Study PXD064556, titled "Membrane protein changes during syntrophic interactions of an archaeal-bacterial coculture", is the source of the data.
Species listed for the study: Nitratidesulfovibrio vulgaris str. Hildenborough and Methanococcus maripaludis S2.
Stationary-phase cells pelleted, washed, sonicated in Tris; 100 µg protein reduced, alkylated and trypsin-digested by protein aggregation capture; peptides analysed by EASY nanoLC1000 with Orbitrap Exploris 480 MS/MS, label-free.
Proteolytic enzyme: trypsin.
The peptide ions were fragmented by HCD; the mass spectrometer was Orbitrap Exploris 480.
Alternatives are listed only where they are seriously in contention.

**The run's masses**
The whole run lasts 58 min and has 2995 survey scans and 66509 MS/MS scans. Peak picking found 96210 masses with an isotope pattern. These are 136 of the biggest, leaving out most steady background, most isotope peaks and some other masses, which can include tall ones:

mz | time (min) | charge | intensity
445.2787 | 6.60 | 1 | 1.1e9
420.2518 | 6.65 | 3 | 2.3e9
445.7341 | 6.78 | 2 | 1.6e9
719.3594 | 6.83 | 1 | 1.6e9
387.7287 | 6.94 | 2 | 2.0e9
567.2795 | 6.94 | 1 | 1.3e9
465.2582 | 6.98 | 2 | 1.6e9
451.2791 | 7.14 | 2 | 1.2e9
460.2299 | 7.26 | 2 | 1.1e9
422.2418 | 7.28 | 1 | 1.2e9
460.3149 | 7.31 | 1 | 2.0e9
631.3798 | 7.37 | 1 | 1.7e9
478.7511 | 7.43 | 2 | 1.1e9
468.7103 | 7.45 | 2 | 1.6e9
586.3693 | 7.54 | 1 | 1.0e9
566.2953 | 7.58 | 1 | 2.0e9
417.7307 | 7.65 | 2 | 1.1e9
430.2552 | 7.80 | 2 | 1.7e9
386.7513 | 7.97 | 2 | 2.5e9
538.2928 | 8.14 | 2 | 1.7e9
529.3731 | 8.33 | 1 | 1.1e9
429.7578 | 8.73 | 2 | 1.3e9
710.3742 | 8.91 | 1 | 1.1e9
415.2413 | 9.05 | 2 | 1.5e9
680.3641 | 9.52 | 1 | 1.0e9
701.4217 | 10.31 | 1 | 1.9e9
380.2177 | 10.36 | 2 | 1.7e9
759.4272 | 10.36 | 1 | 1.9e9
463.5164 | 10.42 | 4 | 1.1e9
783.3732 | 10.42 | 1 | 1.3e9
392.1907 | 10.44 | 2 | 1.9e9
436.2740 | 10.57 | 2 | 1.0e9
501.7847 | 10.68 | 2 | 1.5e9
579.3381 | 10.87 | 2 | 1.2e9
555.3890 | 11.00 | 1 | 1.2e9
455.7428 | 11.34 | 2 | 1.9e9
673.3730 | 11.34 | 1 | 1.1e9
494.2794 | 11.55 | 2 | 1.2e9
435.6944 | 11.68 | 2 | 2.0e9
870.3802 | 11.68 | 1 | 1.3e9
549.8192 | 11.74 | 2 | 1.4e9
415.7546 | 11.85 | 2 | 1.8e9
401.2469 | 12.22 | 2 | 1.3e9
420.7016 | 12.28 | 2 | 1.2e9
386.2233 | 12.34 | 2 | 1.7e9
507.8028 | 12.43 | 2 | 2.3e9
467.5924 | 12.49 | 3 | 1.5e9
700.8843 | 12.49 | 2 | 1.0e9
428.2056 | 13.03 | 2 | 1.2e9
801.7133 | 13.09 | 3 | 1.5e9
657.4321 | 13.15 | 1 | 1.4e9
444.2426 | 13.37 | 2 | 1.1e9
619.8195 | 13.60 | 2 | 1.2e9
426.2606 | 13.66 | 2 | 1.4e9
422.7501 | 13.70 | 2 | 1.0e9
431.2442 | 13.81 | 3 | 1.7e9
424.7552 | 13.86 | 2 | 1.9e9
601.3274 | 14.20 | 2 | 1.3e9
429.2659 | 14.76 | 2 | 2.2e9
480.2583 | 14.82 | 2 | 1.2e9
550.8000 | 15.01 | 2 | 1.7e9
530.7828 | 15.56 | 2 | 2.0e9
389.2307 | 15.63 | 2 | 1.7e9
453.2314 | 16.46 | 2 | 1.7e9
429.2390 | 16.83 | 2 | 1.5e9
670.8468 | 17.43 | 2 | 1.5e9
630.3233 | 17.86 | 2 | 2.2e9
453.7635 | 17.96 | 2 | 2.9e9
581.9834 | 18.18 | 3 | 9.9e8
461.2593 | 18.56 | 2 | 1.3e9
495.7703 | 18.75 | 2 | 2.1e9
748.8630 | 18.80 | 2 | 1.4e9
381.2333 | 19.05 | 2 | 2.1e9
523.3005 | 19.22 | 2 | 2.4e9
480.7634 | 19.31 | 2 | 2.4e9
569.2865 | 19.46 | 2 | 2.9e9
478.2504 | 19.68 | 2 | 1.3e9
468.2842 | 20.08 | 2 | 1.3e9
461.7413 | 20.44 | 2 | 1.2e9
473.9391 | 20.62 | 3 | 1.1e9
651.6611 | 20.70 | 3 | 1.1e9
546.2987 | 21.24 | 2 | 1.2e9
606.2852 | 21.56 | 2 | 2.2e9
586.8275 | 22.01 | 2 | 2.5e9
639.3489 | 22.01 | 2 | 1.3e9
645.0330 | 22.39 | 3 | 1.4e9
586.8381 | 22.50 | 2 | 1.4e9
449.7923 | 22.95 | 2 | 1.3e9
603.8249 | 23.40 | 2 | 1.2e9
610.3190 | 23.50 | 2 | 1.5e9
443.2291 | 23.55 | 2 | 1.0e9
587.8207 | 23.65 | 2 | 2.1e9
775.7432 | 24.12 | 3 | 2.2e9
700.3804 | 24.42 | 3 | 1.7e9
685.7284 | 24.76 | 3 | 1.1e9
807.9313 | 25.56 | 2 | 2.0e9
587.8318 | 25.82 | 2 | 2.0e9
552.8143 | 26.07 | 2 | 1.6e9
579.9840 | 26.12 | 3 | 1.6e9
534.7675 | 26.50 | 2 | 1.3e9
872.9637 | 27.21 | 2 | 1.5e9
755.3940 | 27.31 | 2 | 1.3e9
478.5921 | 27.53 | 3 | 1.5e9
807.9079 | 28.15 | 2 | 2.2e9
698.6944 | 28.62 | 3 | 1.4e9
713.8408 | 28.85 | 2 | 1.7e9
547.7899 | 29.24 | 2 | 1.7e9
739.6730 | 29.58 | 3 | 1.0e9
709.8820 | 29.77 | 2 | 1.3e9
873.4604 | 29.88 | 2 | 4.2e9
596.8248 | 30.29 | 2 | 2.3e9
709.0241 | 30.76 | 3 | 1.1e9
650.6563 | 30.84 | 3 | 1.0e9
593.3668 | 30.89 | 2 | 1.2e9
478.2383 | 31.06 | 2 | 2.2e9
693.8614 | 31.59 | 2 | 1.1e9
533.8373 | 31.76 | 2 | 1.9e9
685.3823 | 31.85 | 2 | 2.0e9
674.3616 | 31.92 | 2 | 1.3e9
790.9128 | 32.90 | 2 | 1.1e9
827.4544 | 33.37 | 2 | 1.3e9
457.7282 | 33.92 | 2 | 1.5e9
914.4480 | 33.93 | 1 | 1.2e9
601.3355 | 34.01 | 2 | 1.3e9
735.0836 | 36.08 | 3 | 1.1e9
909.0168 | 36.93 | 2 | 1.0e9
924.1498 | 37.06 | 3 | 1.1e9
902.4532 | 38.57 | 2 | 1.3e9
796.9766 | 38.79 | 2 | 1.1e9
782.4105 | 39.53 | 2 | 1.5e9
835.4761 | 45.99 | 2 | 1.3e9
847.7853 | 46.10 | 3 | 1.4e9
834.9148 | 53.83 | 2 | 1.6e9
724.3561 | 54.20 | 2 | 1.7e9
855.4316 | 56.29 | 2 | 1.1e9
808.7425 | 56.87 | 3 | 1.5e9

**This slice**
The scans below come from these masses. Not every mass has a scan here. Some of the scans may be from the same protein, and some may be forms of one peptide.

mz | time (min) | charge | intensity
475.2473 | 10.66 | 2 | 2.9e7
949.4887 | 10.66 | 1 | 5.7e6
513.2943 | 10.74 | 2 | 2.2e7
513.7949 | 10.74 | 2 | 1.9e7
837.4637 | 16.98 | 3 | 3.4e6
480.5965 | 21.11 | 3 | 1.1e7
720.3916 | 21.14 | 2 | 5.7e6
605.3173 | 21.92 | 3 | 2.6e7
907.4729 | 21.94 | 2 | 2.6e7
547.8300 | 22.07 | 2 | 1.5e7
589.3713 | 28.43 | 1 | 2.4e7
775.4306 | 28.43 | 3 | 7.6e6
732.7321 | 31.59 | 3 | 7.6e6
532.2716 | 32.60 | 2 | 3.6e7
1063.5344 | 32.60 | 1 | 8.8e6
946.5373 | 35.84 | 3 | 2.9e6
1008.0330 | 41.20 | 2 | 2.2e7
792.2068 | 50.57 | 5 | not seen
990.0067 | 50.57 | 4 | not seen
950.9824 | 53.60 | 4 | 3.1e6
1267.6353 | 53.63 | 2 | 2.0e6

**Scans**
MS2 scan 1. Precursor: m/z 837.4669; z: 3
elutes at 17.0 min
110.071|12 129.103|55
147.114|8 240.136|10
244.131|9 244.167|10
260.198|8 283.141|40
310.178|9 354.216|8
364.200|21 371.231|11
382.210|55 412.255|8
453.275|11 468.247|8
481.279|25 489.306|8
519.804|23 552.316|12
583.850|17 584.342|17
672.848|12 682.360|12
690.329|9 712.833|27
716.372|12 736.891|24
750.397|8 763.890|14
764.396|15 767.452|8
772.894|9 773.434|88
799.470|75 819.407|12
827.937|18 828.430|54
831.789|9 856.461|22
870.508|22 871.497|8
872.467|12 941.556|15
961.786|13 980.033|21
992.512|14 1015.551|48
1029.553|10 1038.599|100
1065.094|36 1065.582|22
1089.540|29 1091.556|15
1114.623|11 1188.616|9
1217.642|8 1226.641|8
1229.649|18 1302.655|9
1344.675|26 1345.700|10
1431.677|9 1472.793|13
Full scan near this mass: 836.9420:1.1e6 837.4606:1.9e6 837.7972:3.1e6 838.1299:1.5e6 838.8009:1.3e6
Peak annotations: nothing assigned
Best match: unidentified
Several fragments fit a peptide of similar m/z: KLENVGQTIENHYK (2+, m/z 836.94): 147.11 y1, 310.18 y2, 371.23 b3, 584.34 b5, 1089.54 y9, 1226.64 b11, 1431.68 y12

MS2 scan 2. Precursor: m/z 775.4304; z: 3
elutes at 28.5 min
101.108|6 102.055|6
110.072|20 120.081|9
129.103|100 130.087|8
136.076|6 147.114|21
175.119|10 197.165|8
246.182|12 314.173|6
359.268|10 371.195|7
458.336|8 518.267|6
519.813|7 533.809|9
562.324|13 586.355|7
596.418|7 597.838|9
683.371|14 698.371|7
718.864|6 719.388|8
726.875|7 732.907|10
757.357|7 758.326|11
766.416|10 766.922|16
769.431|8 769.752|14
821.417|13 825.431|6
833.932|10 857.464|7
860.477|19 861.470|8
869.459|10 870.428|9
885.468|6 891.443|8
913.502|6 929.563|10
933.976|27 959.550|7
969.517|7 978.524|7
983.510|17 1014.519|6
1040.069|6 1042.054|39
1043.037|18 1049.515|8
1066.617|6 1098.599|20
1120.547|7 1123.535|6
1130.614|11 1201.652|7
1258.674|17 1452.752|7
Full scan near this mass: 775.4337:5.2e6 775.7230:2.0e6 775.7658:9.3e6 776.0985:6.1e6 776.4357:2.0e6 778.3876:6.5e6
Peak annotations: 101.11 a1, 102.06 imm. E, 110.07 imm. H, 120.08 imm. F, 129.10 y1-18, 130.09 y1-17, 147.11 y1, 246.18 y2, 314.17 internal AEI, 359.27 y3, 371.20 internal IGAE, 458.34 y4, 533.81 b10(2+), 562.32 b11(2+), 597.84 b12(2+), 683.37 b14(2+), 698.37 y14(2+), 726.88 y15(2+), 732.91 b15(2+), 769.43 precursor-18(3+), 769.75 precursor-17(3+), 825.43 b17-17(2+), 833.93 b17(2+), 860.48 y8, 869.46 b18(2+), 913.50 y18(2+), 929.56 b9, 933.98 b19(2+), 959.55 y9, 969.52 y19-17(2+), 983.51 b20(2+), 1042.05 y21(2+), 1066.62 b10, 1098.60 y22(2+), 1130.61 y11, 1201.65 y12, 1258.67 y13, 1452.75 y15
Best match: KIGAEIFIGHGAGNVSDAEVLVK [confident]
From: UDP-N-acetylmuramate--L-alanine ligase (murC, P61678, Nitratidesulfovibrio vulgaris)

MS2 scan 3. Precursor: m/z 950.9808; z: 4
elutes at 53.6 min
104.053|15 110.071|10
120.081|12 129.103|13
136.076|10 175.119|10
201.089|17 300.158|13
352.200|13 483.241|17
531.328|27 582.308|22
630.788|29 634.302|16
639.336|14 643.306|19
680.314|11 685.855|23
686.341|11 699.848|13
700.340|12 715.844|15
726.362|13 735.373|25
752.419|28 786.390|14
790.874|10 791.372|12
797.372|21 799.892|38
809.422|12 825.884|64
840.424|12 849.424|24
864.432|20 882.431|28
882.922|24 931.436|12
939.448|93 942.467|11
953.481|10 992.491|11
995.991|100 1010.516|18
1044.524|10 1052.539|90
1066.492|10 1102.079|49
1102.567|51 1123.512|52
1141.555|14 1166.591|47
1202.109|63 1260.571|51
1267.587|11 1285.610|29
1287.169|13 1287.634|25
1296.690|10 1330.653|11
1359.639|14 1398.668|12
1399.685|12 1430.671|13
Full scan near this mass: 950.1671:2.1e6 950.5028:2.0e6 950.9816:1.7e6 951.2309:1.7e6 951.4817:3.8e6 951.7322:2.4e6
Peak annotations: 104.05 imm. M, 110.07 imm. H, 136.08 imm. Y, 175.12 y1, 201.09 internal AE, 300.16 internal AEV, 352.20 b3, 483.24 b4, 531.33 y5, 582.31 b5, 630.79 y12(2+), 634.30 b14-18(2+), 639.34 b6, 643.31 b14(2+), 680.31 y13(2+), 699.85 b15(2+), 715.84 y14(2+), 726.36 b16-18(2+), 735.37 b16(2+), 752.42 b7, 790.87 b17-18(2+), 791.37 b17-18(2+) isotope, 797.37 y15(2+), 799.89 b17(2+), 825.88 y16(2+), 840.42 b18-18(2+), 849.42 b18(2+), 864.43 y8, 882.43 y17(2+), 939.45 y18(2+), 953.48 b10, 992.49 b11-18, 995.99 y19(2+), 1010.52 b11, 1052.54 y20(2+), 1066.49 y10, 1102.08 y21(2+), 1123.51 y11, 1141.56 b12, 1166.59 y22(2+), 1202.11 y23(2+), 1260.57 y12, 1267.59 b14-18, 1285.61 b14, 1287.17 y25(2+), 1359.64 y13, 1430.67 y14
Best match: TIHMVGIGGSGMSGIAEVLLNLGYAVHGSDMSDSAVVR [confident]
From: UDP-N-acetylmuramate--L-alanine ligase (murC, P61678, Nitratidesulfovibrio vulgaris)

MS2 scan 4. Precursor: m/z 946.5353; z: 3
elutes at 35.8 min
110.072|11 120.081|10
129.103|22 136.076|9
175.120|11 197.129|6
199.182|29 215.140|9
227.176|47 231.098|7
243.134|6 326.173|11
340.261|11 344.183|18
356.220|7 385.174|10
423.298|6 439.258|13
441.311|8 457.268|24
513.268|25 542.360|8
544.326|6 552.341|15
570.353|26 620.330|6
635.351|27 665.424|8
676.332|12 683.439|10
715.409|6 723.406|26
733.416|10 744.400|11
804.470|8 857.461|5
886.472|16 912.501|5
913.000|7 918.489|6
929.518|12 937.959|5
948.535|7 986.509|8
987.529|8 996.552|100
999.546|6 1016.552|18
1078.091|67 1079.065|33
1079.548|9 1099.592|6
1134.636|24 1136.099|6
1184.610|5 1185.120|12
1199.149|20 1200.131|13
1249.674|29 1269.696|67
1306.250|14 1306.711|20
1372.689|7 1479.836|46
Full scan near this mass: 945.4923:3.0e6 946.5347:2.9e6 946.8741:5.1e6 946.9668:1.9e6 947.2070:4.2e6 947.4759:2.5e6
Peak annotations: 136.08 imm. Y, 175.12 y1, 197.13 internal LT-18, 199.18 a2, 215.14 internal LT, 227.18 b2, 231.10 internal TE, 243.13 internal EI, 326.17 internal LTE-18, 340.26 b3, 344.18 internal LTE, 385.17 internal PASE, 423.30 b4-18, 441.31 b4, 457.27 internal LLTE, 513.27 internal PASEK, 542.36 a5, 544.33 y5, 552.34 b5-18, 570.35 b5, 635.35 y13(2+), 665.42 b6-18, 683.44 b6, 804.47 y16(2+), 912.50 y18(2+), 913.00 y18(2+) isotope, 929.52 y9, 996.55 y20(2+), 1016.55 y10, 1078.09 y21(2+), 1134.64 y22(2+), 1199.15 y23(2+), 1249.67 y24(2+), 1269.70 y13, 1479.84 y15
Best match: LLLTEIYPASEKPIPGVSGQSLAQGIR [confident]
From: UDP-N-acetylmuramate--L-alanine ligase (murC, P61678, Nitratidesulfovibrio vulgaris)

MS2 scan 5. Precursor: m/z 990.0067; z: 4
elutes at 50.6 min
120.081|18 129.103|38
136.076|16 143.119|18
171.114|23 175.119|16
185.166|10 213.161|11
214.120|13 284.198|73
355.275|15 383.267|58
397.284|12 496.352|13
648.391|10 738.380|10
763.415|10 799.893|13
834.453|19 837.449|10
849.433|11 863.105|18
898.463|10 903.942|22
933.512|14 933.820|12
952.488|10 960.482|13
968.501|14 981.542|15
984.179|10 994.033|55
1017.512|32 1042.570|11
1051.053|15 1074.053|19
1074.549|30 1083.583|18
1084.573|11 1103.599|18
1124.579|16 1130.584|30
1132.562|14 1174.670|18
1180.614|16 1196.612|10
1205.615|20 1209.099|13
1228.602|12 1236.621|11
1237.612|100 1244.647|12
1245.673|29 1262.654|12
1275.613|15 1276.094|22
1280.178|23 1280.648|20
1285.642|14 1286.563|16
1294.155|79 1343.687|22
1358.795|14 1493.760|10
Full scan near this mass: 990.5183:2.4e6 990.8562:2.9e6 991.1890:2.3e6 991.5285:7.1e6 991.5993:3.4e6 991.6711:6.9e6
Relative to scan 3, this peptide measures about 156.10 Da heavier. The peaks in common include that scan's b17(2+), b18(2+) and y1. Shifted by that mass, divided by the ion's charge: that scan's y16(2+) to 903.94 (y17(2+) here), y17(2+) to 960.48 (y18(2+) here), y18(2+) to 1017.51 (y19(2+) here), y19(2+) to 1074.05 (y20(2+) here), y20(2+) to 1130.58 (y21(2+) here).
Peak annotations: 136.08 imm. Y, 175.12 y1, 799.89 b17(2+), 849.43 b18(2+), 903.94 y17(2+), 960.48 y18(2+), 1017.51 y19(2+), 1074.05 y20(2+), 1074.55 y20(2+) isotope, 1130.58 y21(2+), 1228.60 b13, 1244.65 y23(2+), 1262.65 b26-17(2+), 1280.18 y24(2+), 1285.64 b14, 1493.76 y29-18(2+)
Best match: TIHMVGIGGSGMSGIAEVLLNLGYAVHGSDMSDSAVVRR [fairly confident]
From: UDP-N-acetylmuramate--L-alanine ligase (murC, P61678, Nitratidesulfovibrio vulgaris)

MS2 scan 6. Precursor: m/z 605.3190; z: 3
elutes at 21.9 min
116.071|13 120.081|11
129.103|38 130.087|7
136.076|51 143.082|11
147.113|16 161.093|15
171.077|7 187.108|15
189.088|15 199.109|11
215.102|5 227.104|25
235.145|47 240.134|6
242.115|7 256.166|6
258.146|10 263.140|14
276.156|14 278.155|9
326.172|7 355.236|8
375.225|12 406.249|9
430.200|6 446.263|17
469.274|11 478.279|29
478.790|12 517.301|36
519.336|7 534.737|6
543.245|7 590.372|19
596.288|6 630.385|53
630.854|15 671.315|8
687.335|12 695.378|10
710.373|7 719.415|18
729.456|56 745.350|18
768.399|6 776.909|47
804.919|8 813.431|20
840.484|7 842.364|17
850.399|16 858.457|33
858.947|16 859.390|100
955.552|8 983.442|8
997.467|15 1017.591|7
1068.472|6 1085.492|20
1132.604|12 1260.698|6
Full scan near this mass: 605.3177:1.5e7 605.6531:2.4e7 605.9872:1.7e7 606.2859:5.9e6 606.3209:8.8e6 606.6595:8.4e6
Peak annotations: 129.10 y1-18, 130.09 y1-17, 143.08 internal AA, 147.11 y1, 161.09 a2, 171.08 b2-18, 189.09 b2, 199.11 internal PE-28, 227.10 internal PE, 242.12 b3-18, 256.17 internal LAA, 258.15 y2-18, 276.16 y2, 326.17 internal PEV, 355.24 internal VLAA, 375.23 y3, 430.20 b8(2+), 446.26 y4, 469.27 y9-18(2+), 478.28 y9(2+), 517.30 y5, 534.74 b10-17(2+), 543.25 b10(2+), 630.39 y6, 729.46 y7, 745.35 b7, 804.92 y15-17(2+), 813.43 y15(2+), 840.48 y8-18, 842.36 b8-17, 859.39 b8, 955.55 y9, 1068.47 b10-17, 1085.49 b10
Best match: STAVRDDNPEVLAAVEK [confident]
From: UDP-N-acetylmuramate--L-alanine ligase (murC, P61678, Nitratidesulfovibrio vulgaris)

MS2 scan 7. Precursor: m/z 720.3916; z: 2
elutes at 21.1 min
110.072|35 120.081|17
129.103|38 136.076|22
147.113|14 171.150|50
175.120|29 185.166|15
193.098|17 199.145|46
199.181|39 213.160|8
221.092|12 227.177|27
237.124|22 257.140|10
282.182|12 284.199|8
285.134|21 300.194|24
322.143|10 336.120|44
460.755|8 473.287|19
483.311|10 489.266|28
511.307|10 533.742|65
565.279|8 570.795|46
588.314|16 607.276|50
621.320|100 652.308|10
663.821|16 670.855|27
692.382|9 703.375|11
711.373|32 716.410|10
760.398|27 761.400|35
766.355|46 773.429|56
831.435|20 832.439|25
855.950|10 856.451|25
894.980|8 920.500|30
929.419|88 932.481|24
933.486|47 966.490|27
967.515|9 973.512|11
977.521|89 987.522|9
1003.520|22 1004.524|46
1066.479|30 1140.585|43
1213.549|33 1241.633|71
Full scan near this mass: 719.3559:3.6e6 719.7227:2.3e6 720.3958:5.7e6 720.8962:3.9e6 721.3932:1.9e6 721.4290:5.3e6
Peak annotations: 120.08 imm. F, 136.08 imm. Y, 171.15 a2, 175.12 y1, 199.15 b2, 282.18 b3-18, 300.19 b3, 322.14 internal TYG, 460.76 y8(2+), 473.29 y4, 489.27 y9(2+), 570.80 y10(2+), 588.31 y5, 621.32 y11(2+), 670.86 y12(2+), 716.41 y6, 773.43 y7, 920.50 y8, 977.52 y9, 1140.59 y10, 1241.63 y11
Best match: VVTYGFGKDNALR [confident]
From: UDP-N-acetylmuramate--L-alanine ligase (murC, P61678, Nitratidesulfovibrio vulgaris)
Likely interfering peptide: GYDVATAGSGAEALR (2+, m/z 719.36): 221.09 b2, 336.12 b3, 607.28 b6, 703.38 y7, 760.40 y8, 831.44 y9, 932.48 y10, 1003.52 y11

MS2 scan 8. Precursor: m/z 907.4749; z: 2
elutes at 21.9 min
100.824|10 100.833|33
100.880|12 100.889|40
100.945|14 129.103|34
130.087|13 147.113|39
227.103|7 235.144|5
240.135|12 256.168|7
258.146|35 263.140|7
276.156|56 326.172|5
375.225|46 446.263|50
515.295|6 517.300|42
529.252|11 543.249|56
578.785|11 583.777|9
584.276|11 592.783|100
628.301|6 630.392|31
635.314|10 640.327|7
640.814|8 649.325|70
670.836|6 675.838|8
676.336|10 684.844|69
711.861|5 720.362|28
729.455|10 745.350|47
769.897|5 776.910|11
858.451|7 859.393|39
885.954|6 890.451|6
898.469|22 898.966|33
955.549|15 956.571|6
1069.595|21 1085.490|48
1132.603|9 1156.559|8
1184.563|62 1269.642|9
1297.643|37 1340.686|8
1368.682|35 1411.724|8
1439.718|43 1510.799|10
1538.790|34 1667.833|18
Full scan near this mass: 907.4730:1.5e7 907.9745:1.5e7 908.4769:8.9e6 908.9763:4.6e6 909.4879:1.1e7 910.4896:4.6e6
Same neutral mass as scan 6, at another charge and at about the same time. Shared peaks include scan 6's b10(2+), y1, y2, y3, y4, y5, y7 and y9.
Peak annotations: 129.10 y1-18, 130.09 y1-17, 147.11 y1, 227.10 internal PE, 256.17 internal LAA, 258.15 y2-18, 276.16 y2, 326.17 internal PEV, 375.23 y3, 446.26 y4, 515.30 b5, 517.30 y5, 543.25 b10(2+), 583.78 b11-18(2+), 584.28 b11-17(2+), 592.78 b11(2+), 640.81 b12-17(2+), 649.33 b12(2+), 675.84 b13-18(2+), 676.34 b13-17(2+), 684.84 b13(2+), 720.36 b14(2+), 729.46 y7, 745.35 b7, 769.90 b15(2+), 859.39 b8, 898.47 precursor-18(2+), 898.97 precursor-17(2+), 955.55 y9, 1069.60 y10, 1085.49 b10, 1156.56 a11, 1184.56 b11, 1269.64 a12, 1297.64 b12, 1340.69 a13, 1368.68 b13, 1411.72 a14, 1439.72 b14, 1510.80 a15, 1538.79 b15, 1667.83 b16
Best match: STAVRDDNPEVLAAVEK [confident]
From: UDP-N-acetylmuramate--L-alanine ligase (murC, P61678, Nitratidesulfovibrio vulgaris)

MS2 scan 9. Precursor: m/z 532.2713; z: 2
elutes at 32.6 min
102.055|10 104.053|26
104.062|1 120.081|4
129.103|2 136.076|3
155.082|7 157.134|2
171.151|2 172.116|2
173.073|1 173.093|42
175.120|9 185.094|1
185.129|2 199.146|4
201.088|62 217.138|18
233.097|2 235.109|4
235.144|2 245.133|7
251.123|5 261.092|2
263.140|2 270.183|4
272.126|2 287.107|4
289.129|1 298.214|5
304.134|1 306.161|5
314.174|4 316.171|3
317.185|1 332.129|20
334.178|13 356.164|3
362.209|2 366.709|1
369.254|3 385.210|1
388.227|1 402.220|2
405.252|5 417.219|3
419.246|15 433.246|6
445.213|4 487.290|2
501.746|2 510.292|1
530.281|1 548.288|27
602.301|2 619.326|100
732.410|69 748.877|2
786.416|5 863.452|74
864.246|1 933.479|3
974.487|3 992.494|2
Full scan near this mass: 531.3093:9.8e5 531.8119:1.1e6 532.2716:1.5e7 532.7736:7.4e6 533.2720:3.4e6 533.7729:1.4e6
Peak annotations: 102.06 imm. E, 104.05 imm. M, 157.13 internal LA-28, 173.09 a2, 175.12 y1, 185.13 internal LA, 201.09 b2, 217.14 internal ML-28, 233.10 internal EM-28, 245.13 internal ML, 261.09 internal EM, 304.13 a3, 306.16 y2, 314.17 internal LAE, 316.17 internal MLA, 332.13 b3, 366.71 y6(2+), 402.22 y3-17, 417.22 a4, 419.25 y3, 445.21 b4, 530.28 y4-18, 548.29 y4, 602.30 y5-17, 619.33 y5, 732.41 y6, 863.45 y7, 974.49 y8-18, 992.49 y8
Best match: AEMLAELMR [confident]
From: UDP-N-acetylmuramate--L-alanine ligase (murC, P61678, Nitratidesulfovibrio vulgaris)

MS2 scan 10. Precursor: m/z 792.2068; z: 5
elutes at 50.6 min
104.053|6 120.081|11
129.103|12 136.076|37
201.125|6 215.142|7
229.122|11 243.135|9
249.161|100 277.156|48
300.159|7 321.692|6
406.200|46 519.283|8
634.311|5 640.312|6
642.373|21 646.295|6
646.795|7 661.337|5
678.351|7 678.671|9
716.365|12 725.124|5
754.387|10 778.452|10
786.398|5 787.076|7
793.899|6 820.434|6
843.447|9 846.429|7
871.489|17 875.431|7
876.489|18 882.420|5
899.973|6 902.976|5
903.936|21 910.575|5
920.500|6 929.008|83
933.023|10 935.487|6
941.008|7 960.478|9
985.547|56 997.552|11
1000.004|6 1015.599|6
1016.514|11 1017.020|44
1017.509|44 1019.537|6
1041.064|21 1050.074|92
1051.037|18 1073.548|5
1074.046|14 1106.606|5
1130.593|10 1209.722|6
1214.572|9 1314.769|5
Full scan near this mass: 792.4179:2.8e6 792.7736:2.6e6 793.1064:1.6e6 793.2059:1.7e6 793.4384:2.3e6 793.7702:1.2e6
Same neutral mass as scan 5, in a different charge state and at about the same time. Shared peaks include that scan's y17(2+), y18(2+), y19(2+), y20(2+) and y21(2+).
Peak annotations: 104.05 imm. M, 136.08 imm. Y, 215.14 b2, 300.16 internal AEV, 634.31 b14-18(2+), 640.31 y12(2+), 678.67 y19(3+), 716.37 y20(3+), 787.08 y22(3+), 793.90 y15(2+), 871.49 y8-18, 875.43 y16(2+), 903.94 y17(2+), 935.49 b10-18, 960.48 y18(2+), 1017.51 y19(2+), 1019.54 b21(2+), 1074.05 y20(2+), 1130.59 y21(2+)
Best match: TIHMVGIGGSGMSGIAEVLLNLGYAVHGSDMSDSAVVRR [fairly confident]
From: UDP-N-acetylmuramate--L-alanine ligase (murC, P61678, Nitratidesulfovibrio vulgaris)

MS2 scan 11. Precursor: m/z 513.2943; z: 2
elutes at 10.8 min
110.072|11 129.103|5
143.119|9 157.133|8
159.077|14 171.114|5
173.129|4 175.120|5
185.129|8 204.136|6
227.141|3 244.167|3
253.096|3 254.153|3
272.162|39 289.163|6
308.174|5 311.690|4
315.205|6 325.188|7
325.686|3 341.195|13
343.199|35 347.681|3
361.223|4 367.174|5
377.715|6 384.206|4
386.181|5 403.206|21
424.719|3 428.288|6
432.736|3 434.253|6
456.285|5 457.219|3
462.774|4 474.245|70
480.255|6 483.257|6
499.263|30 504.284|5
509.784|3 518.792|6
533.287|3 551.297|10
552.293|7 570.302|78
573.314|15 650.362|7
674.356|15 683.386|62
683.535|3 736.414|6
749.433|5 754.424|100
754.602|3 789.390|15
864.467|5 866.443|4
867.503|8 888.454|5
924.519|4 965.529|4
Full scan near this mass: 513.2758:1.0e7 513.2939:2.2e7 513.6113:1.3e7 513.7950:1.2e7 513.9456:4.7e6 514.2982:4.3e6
Peak annotations: 110.07 imm. H, 129.10 y1-18, 157.13 internal IA-28, 159.08 b2, 185.13 internal IA, 204.14 y2, 244.17 a3, 254.15 b3-18, 272.16 b3, 315.21 a4, 325.19 b4-18, 341.20 y3, 343.20 b4, 367.17 internal AGTH, 377.72 y8(2+), 428.29 a5, 434.25 y9(2+), 456.29 b5, 462.77 y10(2+), 499.26 y5, 504.28 precursor-18(2+), 552.29 y6-18, 570.30 y6, 683.39 y7, 736.41 y8-18, 754.42 y8, 867.50 y9
Best match: TGIAIAGTHGK [confident]
From: UDP-N-acetylmuramate--L-alanine ligase (murC, P61678, Nitratidesulfovibrio vulgaris)
Likely interfering peptide: VAHDKVVDTVANGGR (3+, m/z 513.28): 171.11 b2, 175.12 y1, 289.16 y3, 308.17 b3, 403.21 y4, 474.25 y5, 551.30 b5, 573.31 y6, 650.36 b6, 674.36 y7, 749.43 b7, 789.39 y8, 864.47 b8, 888.45 y9

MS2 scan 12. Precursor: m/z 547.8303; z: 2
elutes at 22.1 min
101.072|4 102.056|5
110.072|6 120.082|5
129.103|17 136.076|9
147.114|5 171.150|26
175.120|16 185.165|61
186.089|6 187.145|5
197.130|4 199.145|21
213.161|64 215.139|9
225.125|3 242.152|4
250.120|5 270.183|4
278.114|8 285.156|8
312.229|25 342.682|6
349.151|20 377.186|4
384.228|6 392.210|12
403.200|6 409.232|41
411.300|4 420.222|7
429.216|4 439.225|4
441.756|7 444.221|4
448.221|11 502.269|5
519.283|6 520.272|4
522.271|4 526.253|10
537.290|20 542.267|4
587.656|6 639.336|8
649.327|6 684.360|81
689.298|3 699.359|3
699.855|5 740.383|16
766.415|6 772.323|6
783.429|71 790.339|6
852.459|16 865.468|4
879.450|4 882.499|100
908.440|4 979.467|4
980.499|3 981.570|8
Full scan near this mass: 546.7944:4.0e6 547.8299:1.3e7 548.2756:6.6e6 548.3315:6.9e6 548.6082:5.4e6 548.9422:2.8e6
Peak annotations: 101.07 imm. Q, 110.07 imm. H, 120.08 imm. F, 171.15 internal VV-28, 175.12 y1, 185.17 a2, 199.15 internal VV, 213.16 b2, 312.23 b3, 342.68 y5(2+), 409.23 y3, 411.30 b4, 441.76 y7(2+), 519.28 y4-18, 520.27 y4-17, 537.29 y4, 684.36 y5, 783.43 y6, 865.47 y7-17, 882.50 y7, 981.57 y8
Best match: LVVVFQPHR [confident]
From: UDP-N-acetylmuramate--L-alanine ligase (murC, P61678, Nitratidesulfovibrio vulgaris)
Likely interfering peptide: KNEMEGTITLSYEK (3+, m/z 548.27): 147.11 y1, 526.25 y4, 639.34 y5, 689.30 b6, 740.38 y6, 790.34 b7

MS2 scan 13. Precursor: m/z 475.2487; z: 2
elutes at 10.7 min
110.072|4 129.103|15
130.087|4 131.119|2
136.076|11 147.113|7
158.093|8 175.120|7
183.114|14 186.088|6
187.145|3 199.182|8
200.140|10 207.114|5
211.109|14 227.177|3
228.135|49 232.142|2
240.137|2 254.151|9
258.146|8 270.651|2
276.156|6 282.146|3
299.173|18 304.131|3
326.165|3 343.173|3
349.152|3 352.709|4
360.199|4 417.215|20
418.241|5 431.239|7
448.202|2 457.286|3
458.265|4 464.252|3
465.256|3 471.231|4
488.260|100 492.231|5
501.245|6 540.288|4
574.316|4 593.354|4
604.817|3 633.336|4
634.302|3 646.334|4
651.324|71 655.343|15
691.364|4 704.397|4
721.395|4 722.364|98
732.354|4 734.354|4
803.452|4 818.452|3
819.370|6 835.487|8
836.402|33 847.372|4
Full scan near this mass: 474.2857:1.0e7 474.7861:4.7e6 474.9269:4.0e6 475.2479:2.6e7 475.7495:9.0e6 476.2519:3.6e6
Peak annotations: 136.08 imm. Y, 158.09 y1-17, 175.12 y1, 186.09 internal NA, 200.14 a2, 211.11 b2-17, 228.14 b2, 282.15 b3-17, 299.17 b3, 326.17 y6(2+), 343.17 y3-17, 349.15 internal NAY, 360.20 y3, 431.24 y4, 471.23 y5-17, 488.26 y5, 501.25 b5-18, 634.30 y6-17, 651.32 y6, 722.36 y7, 819.37 y8-17, 836.40 y8
Best match: LNAYGANAR [confident]
From: UDP-N-acetylmuramate--L-alanine ligase (murC, P61678, Nitratidesulfovibrio vulgaris)

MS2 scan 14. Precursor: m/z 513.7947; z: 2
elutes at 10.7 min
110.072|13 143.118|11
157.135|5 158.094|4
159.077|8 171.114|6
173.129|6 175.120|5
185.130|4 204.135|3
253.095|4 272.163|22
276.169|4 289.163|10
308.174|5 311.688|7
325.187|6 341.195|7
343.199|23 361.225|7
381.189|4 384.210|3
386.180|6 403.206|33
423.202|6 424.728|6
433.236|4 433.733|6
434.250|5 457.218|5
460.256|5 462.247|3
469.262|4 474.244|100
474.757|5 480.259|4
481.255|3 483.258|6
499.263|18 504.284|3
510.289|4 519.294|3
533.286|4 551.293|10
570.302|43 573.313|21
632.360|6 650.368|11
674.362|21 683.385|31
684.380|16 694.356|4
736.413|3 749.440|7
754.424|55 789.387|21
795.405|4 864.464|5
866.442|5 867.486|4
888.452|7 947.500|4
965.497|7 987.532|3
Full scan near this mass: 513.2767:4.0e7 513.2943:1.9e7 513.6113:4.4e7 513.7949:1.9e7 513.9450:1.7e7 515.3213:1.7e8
Peak annotations: 110.07 imm. H, 159.08 b2, 204.14 y2, 272.16 b3, 325.19 b4-18, 341.20 y3, 343.20 b4, 481.26 y5-18, 499.26 y5, 504.28 precursor-18(2+), 570.30 y6, 683.39 y7, 736.41 y8-18, 754.42 y8
Best match: TGIAIAGTHGK with an M+1 precursor [confident]
From: UDP-N-acetylmuramate--L-alanine ligase (murC, P61678, Nitratidesulfovibrio vulgaris)

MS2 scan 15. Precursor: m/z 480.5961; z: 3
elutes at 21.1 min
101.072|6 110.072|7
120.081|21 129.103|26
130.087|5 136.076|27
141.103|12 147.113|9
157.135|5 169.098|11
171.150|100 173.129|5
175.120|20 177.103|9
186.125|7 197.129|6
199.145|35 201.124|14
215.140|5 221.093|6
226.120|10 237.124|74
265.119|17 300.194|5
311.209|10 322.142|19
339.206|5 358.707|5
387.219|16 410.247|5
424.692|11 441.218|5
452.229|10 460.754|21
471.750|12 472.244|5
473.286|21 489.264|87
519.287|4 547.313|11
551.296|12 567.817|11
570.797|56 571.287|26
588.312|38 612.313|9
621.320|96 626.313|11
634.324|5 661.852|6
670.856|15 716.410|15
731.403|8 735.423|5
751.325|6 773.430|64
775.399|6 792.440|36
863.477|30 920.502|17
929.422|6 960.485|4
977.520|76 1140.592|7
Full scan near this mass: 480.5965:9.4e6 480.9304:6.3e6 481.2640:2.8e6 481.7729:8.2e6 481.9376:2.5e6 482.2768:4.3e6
Same neutral mass as scan 7, at another charge and at about the same time. The peaks in common include that scan's y8, y8(2+), y9, y9(2+), y10, y10(2+), y11(2+) and y12(2+).
Peak annotations: 120.08 imm. F, 136.08 imm. Y, 171.15 a2, 173.13 internal VT-28, 175.12 y1, 186.13 internal GK, 199.15 b2, 201.12 internal VT, 221.09 internal YG, 237.12 internal TY-28, 265.12 internal TY, 300.19 b3, 322.14 internal TYG, 358.71 y6(2+), 387.22 y7(2+), 460.75 y8(2+), 473.29 y4, 489.26 y9(2+), 570.80 y10(2+), 571.29 y5-17, 588.31 y5, 612.31 y11-18(2+), 621.32 y11(2+), 661.85 y12-18(2+), 670.86 y12(2+), 716.41 y6, 773.43 y7, 920.50 y8, 977.52 y9, 1140.59 y10
Best match: VVTYGFGKDNALR [confident]
From: UDP-N-acetylmuramate--L-alanine ligase (murC, P61678, Nitratidesulfovibrio vulgaris)

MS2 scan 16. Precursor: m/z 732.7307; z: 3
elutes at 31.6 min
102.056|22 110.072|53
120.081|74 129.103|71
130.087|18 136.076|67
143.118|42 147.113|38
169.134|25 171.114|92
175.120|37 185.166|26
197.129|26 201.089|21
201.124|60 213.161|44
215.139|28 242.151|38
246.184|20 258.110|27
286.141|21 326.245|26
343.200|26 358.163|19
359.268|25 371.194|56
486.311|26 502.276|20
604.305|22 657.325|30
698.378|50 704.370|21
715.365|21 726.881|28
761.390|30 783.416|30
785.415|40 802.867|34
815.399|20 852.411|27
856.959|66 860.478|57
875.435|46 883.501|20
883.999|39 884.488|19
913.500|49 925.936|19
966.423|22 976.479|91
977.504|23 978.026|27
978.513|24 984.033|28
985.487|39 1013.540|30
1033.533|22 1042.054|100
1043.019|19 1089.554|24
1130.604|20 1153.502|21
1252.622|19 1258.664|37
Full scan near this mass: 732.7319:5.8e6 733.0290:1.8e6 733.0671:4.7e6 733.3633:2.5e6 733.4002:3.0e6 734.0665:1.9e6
Compared with scan 2, this peptide measures about 128.10 Da lighter. Recurring here: that scan's y3, y8, y11, y13, y14(2+), y15(2+), y18(2+) and y21(2+).
Peak annotations: 102.06 imm. E, 110.07 imm. H, 120.08 imm. F, 129.10 y1-18, 130.09 y1-17, 143.12 a2, 147.11 y1, 171.11 b2, 185.17 internal VL-28, 201.09 internal AE, 213.16 internal VL, 242.15 b3, 246.18 y2, 258.11 internal GAE, 343.20 a4, 359.27 y3, 371.19 b4, 698.38 y14(2+), 726.88 y15(2+), 783.42 y16(2+), 856.96 y17(2+), 860.48 y8, 913.50 y18(2+), 978.03 y19(2+), 1013.54 y20(2+), 1033.53 y21-17(2+), 1042.05 y21(2+), 1130.60 y11, 1258.66 y13
Best match: IGAEIFIGHGAGNVSDAEVLVK [confident]
From: UDP-N-acetylmuramate--L-alanine ligase (murC, P61678, Nitratidesulfovibrio vulgaris)

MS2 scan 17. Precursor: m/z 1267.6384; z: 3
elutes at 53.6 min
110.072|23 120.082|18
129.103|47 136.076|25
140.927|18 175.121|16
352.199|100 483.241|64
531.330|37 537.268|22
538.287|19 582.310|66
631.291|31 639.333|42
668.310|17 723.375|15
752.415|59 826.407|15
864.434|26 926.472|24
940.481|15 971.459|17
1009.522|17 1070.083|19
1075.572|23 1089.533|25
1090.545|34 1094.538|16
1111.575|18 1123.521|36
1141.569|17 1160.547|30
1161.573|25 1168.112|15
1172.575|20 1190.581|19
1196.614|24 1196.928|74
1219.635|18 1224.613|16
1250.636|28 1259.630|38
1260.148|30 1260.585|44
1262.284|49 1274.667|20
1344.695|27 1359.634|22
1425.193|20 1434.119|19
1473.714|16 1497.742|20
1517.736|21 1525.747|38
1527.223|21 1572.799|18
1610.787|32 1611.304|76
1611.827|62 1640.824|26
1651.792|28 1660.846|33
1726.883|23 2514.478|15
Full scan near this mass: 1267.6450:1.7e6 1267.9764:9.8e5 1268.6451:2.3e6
Same neutral mass as scan 3, at another charge and at about the same time. Recurring here: that scan's b7, b12, y1, y5, y8, y11, y12 and y13.
Peak annotations: 110.07 imm. H, 136.08 imm. Y, 175.12 y1, 352.20 b3, 483.24 b4, 531.33 y5, 582.31 b5, 639.33 b6, 752.42 b7, 864.43 y8, 1123.52 y11, 1141.57 b12, 1260.59 y12, 1359.63 y13, 1525.75 b31-18(2+), 1572.80 y32-18(2+)
Best match: TIHMVGIGGSGMSGIAEVLLNLGYAVHGSDMSDSAVVR [fairly confident]
From: UDP-N-acetylmuramate--L-alanine ligase (murC, P61678, Nitratidesulfovibrio vulgaris)
Likely interfering peptide: EPSFGPAYNNLALAYFELGDFAK (2+, m/z 1267.62): 537.27 y5, 926.47 y8, 1089.53 y9, 1344.70 y12

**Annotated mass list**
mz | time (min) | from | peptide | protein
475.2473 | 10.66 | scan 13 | LNAYGANAR | murC
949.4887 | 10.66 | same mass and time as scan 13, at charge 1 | LNAYGANAR | murC
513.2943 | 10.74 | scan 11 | TGIAIAGTHGK | murC
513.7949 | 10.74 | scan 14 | TGIAIAGTHGK with an M+1 precursor | murC
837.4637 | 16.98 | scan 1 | not assigned | -
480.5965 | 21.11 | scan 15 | VVTYGFGKDNALR | murC
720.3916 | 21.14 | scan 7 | VVTYGFGKDNALR | murC
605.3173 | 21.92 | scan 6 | STAVRDDNPEVLAAVEK | murC
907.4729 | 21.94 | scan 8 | STAVRDDNPEVLAAVEK | murC
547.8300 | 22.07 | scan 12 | LVVVFQPHR | murC
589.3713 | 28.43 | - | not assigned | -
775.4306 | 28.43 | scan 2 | KIGAEIFIGHGAGNVSDAEVLVK | murC
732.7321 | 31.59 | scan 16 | IGAEIFIGHGAGNVSDAEVLVK | murC
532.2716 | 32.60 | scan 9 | AEMLAELMR | murC
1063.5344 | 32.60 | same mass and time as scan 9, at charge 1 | AEMLAELMR | murC
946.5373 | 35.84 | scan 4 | LLLTEIYPASEKPIPGVSGQSLAQGIR | murC
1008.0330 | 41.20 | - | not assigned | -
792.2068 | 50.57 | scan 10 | TIHMVGIGGSGMSGIAEVLLNLGYAVHGSDMSDSAVVRR | murC
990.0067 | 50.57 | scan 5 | TIHMVGIGGSGMSGIAEVLLNLGYAVHGSDMSDSAVVRR | murC
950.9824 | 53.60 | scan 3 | TIHMVGIGGSGMSGIAEVLLNLGYAVHGSDMSDSAVVR | murC
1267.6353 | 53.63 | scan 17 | TIHMVGIGGSGMSGIAEVLLNLGYAVHGSDMSDSAVVR | murC

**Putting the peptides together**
- Scans 2, 3, 4, 5, 6, 7, 8, 9, 10, 11, 12, 13, 14, 15, 16 and 17: 11 peptides of UDP-N-acetylmuramate--L-alanine ligase (murC, P61678, Nitratidesulfovibrio vulgaris). These scans cover residues 7-45, 48-87, 95-103, 106-116, 142-150, 232-244, 350-358 and 379-405 of its 454 residues.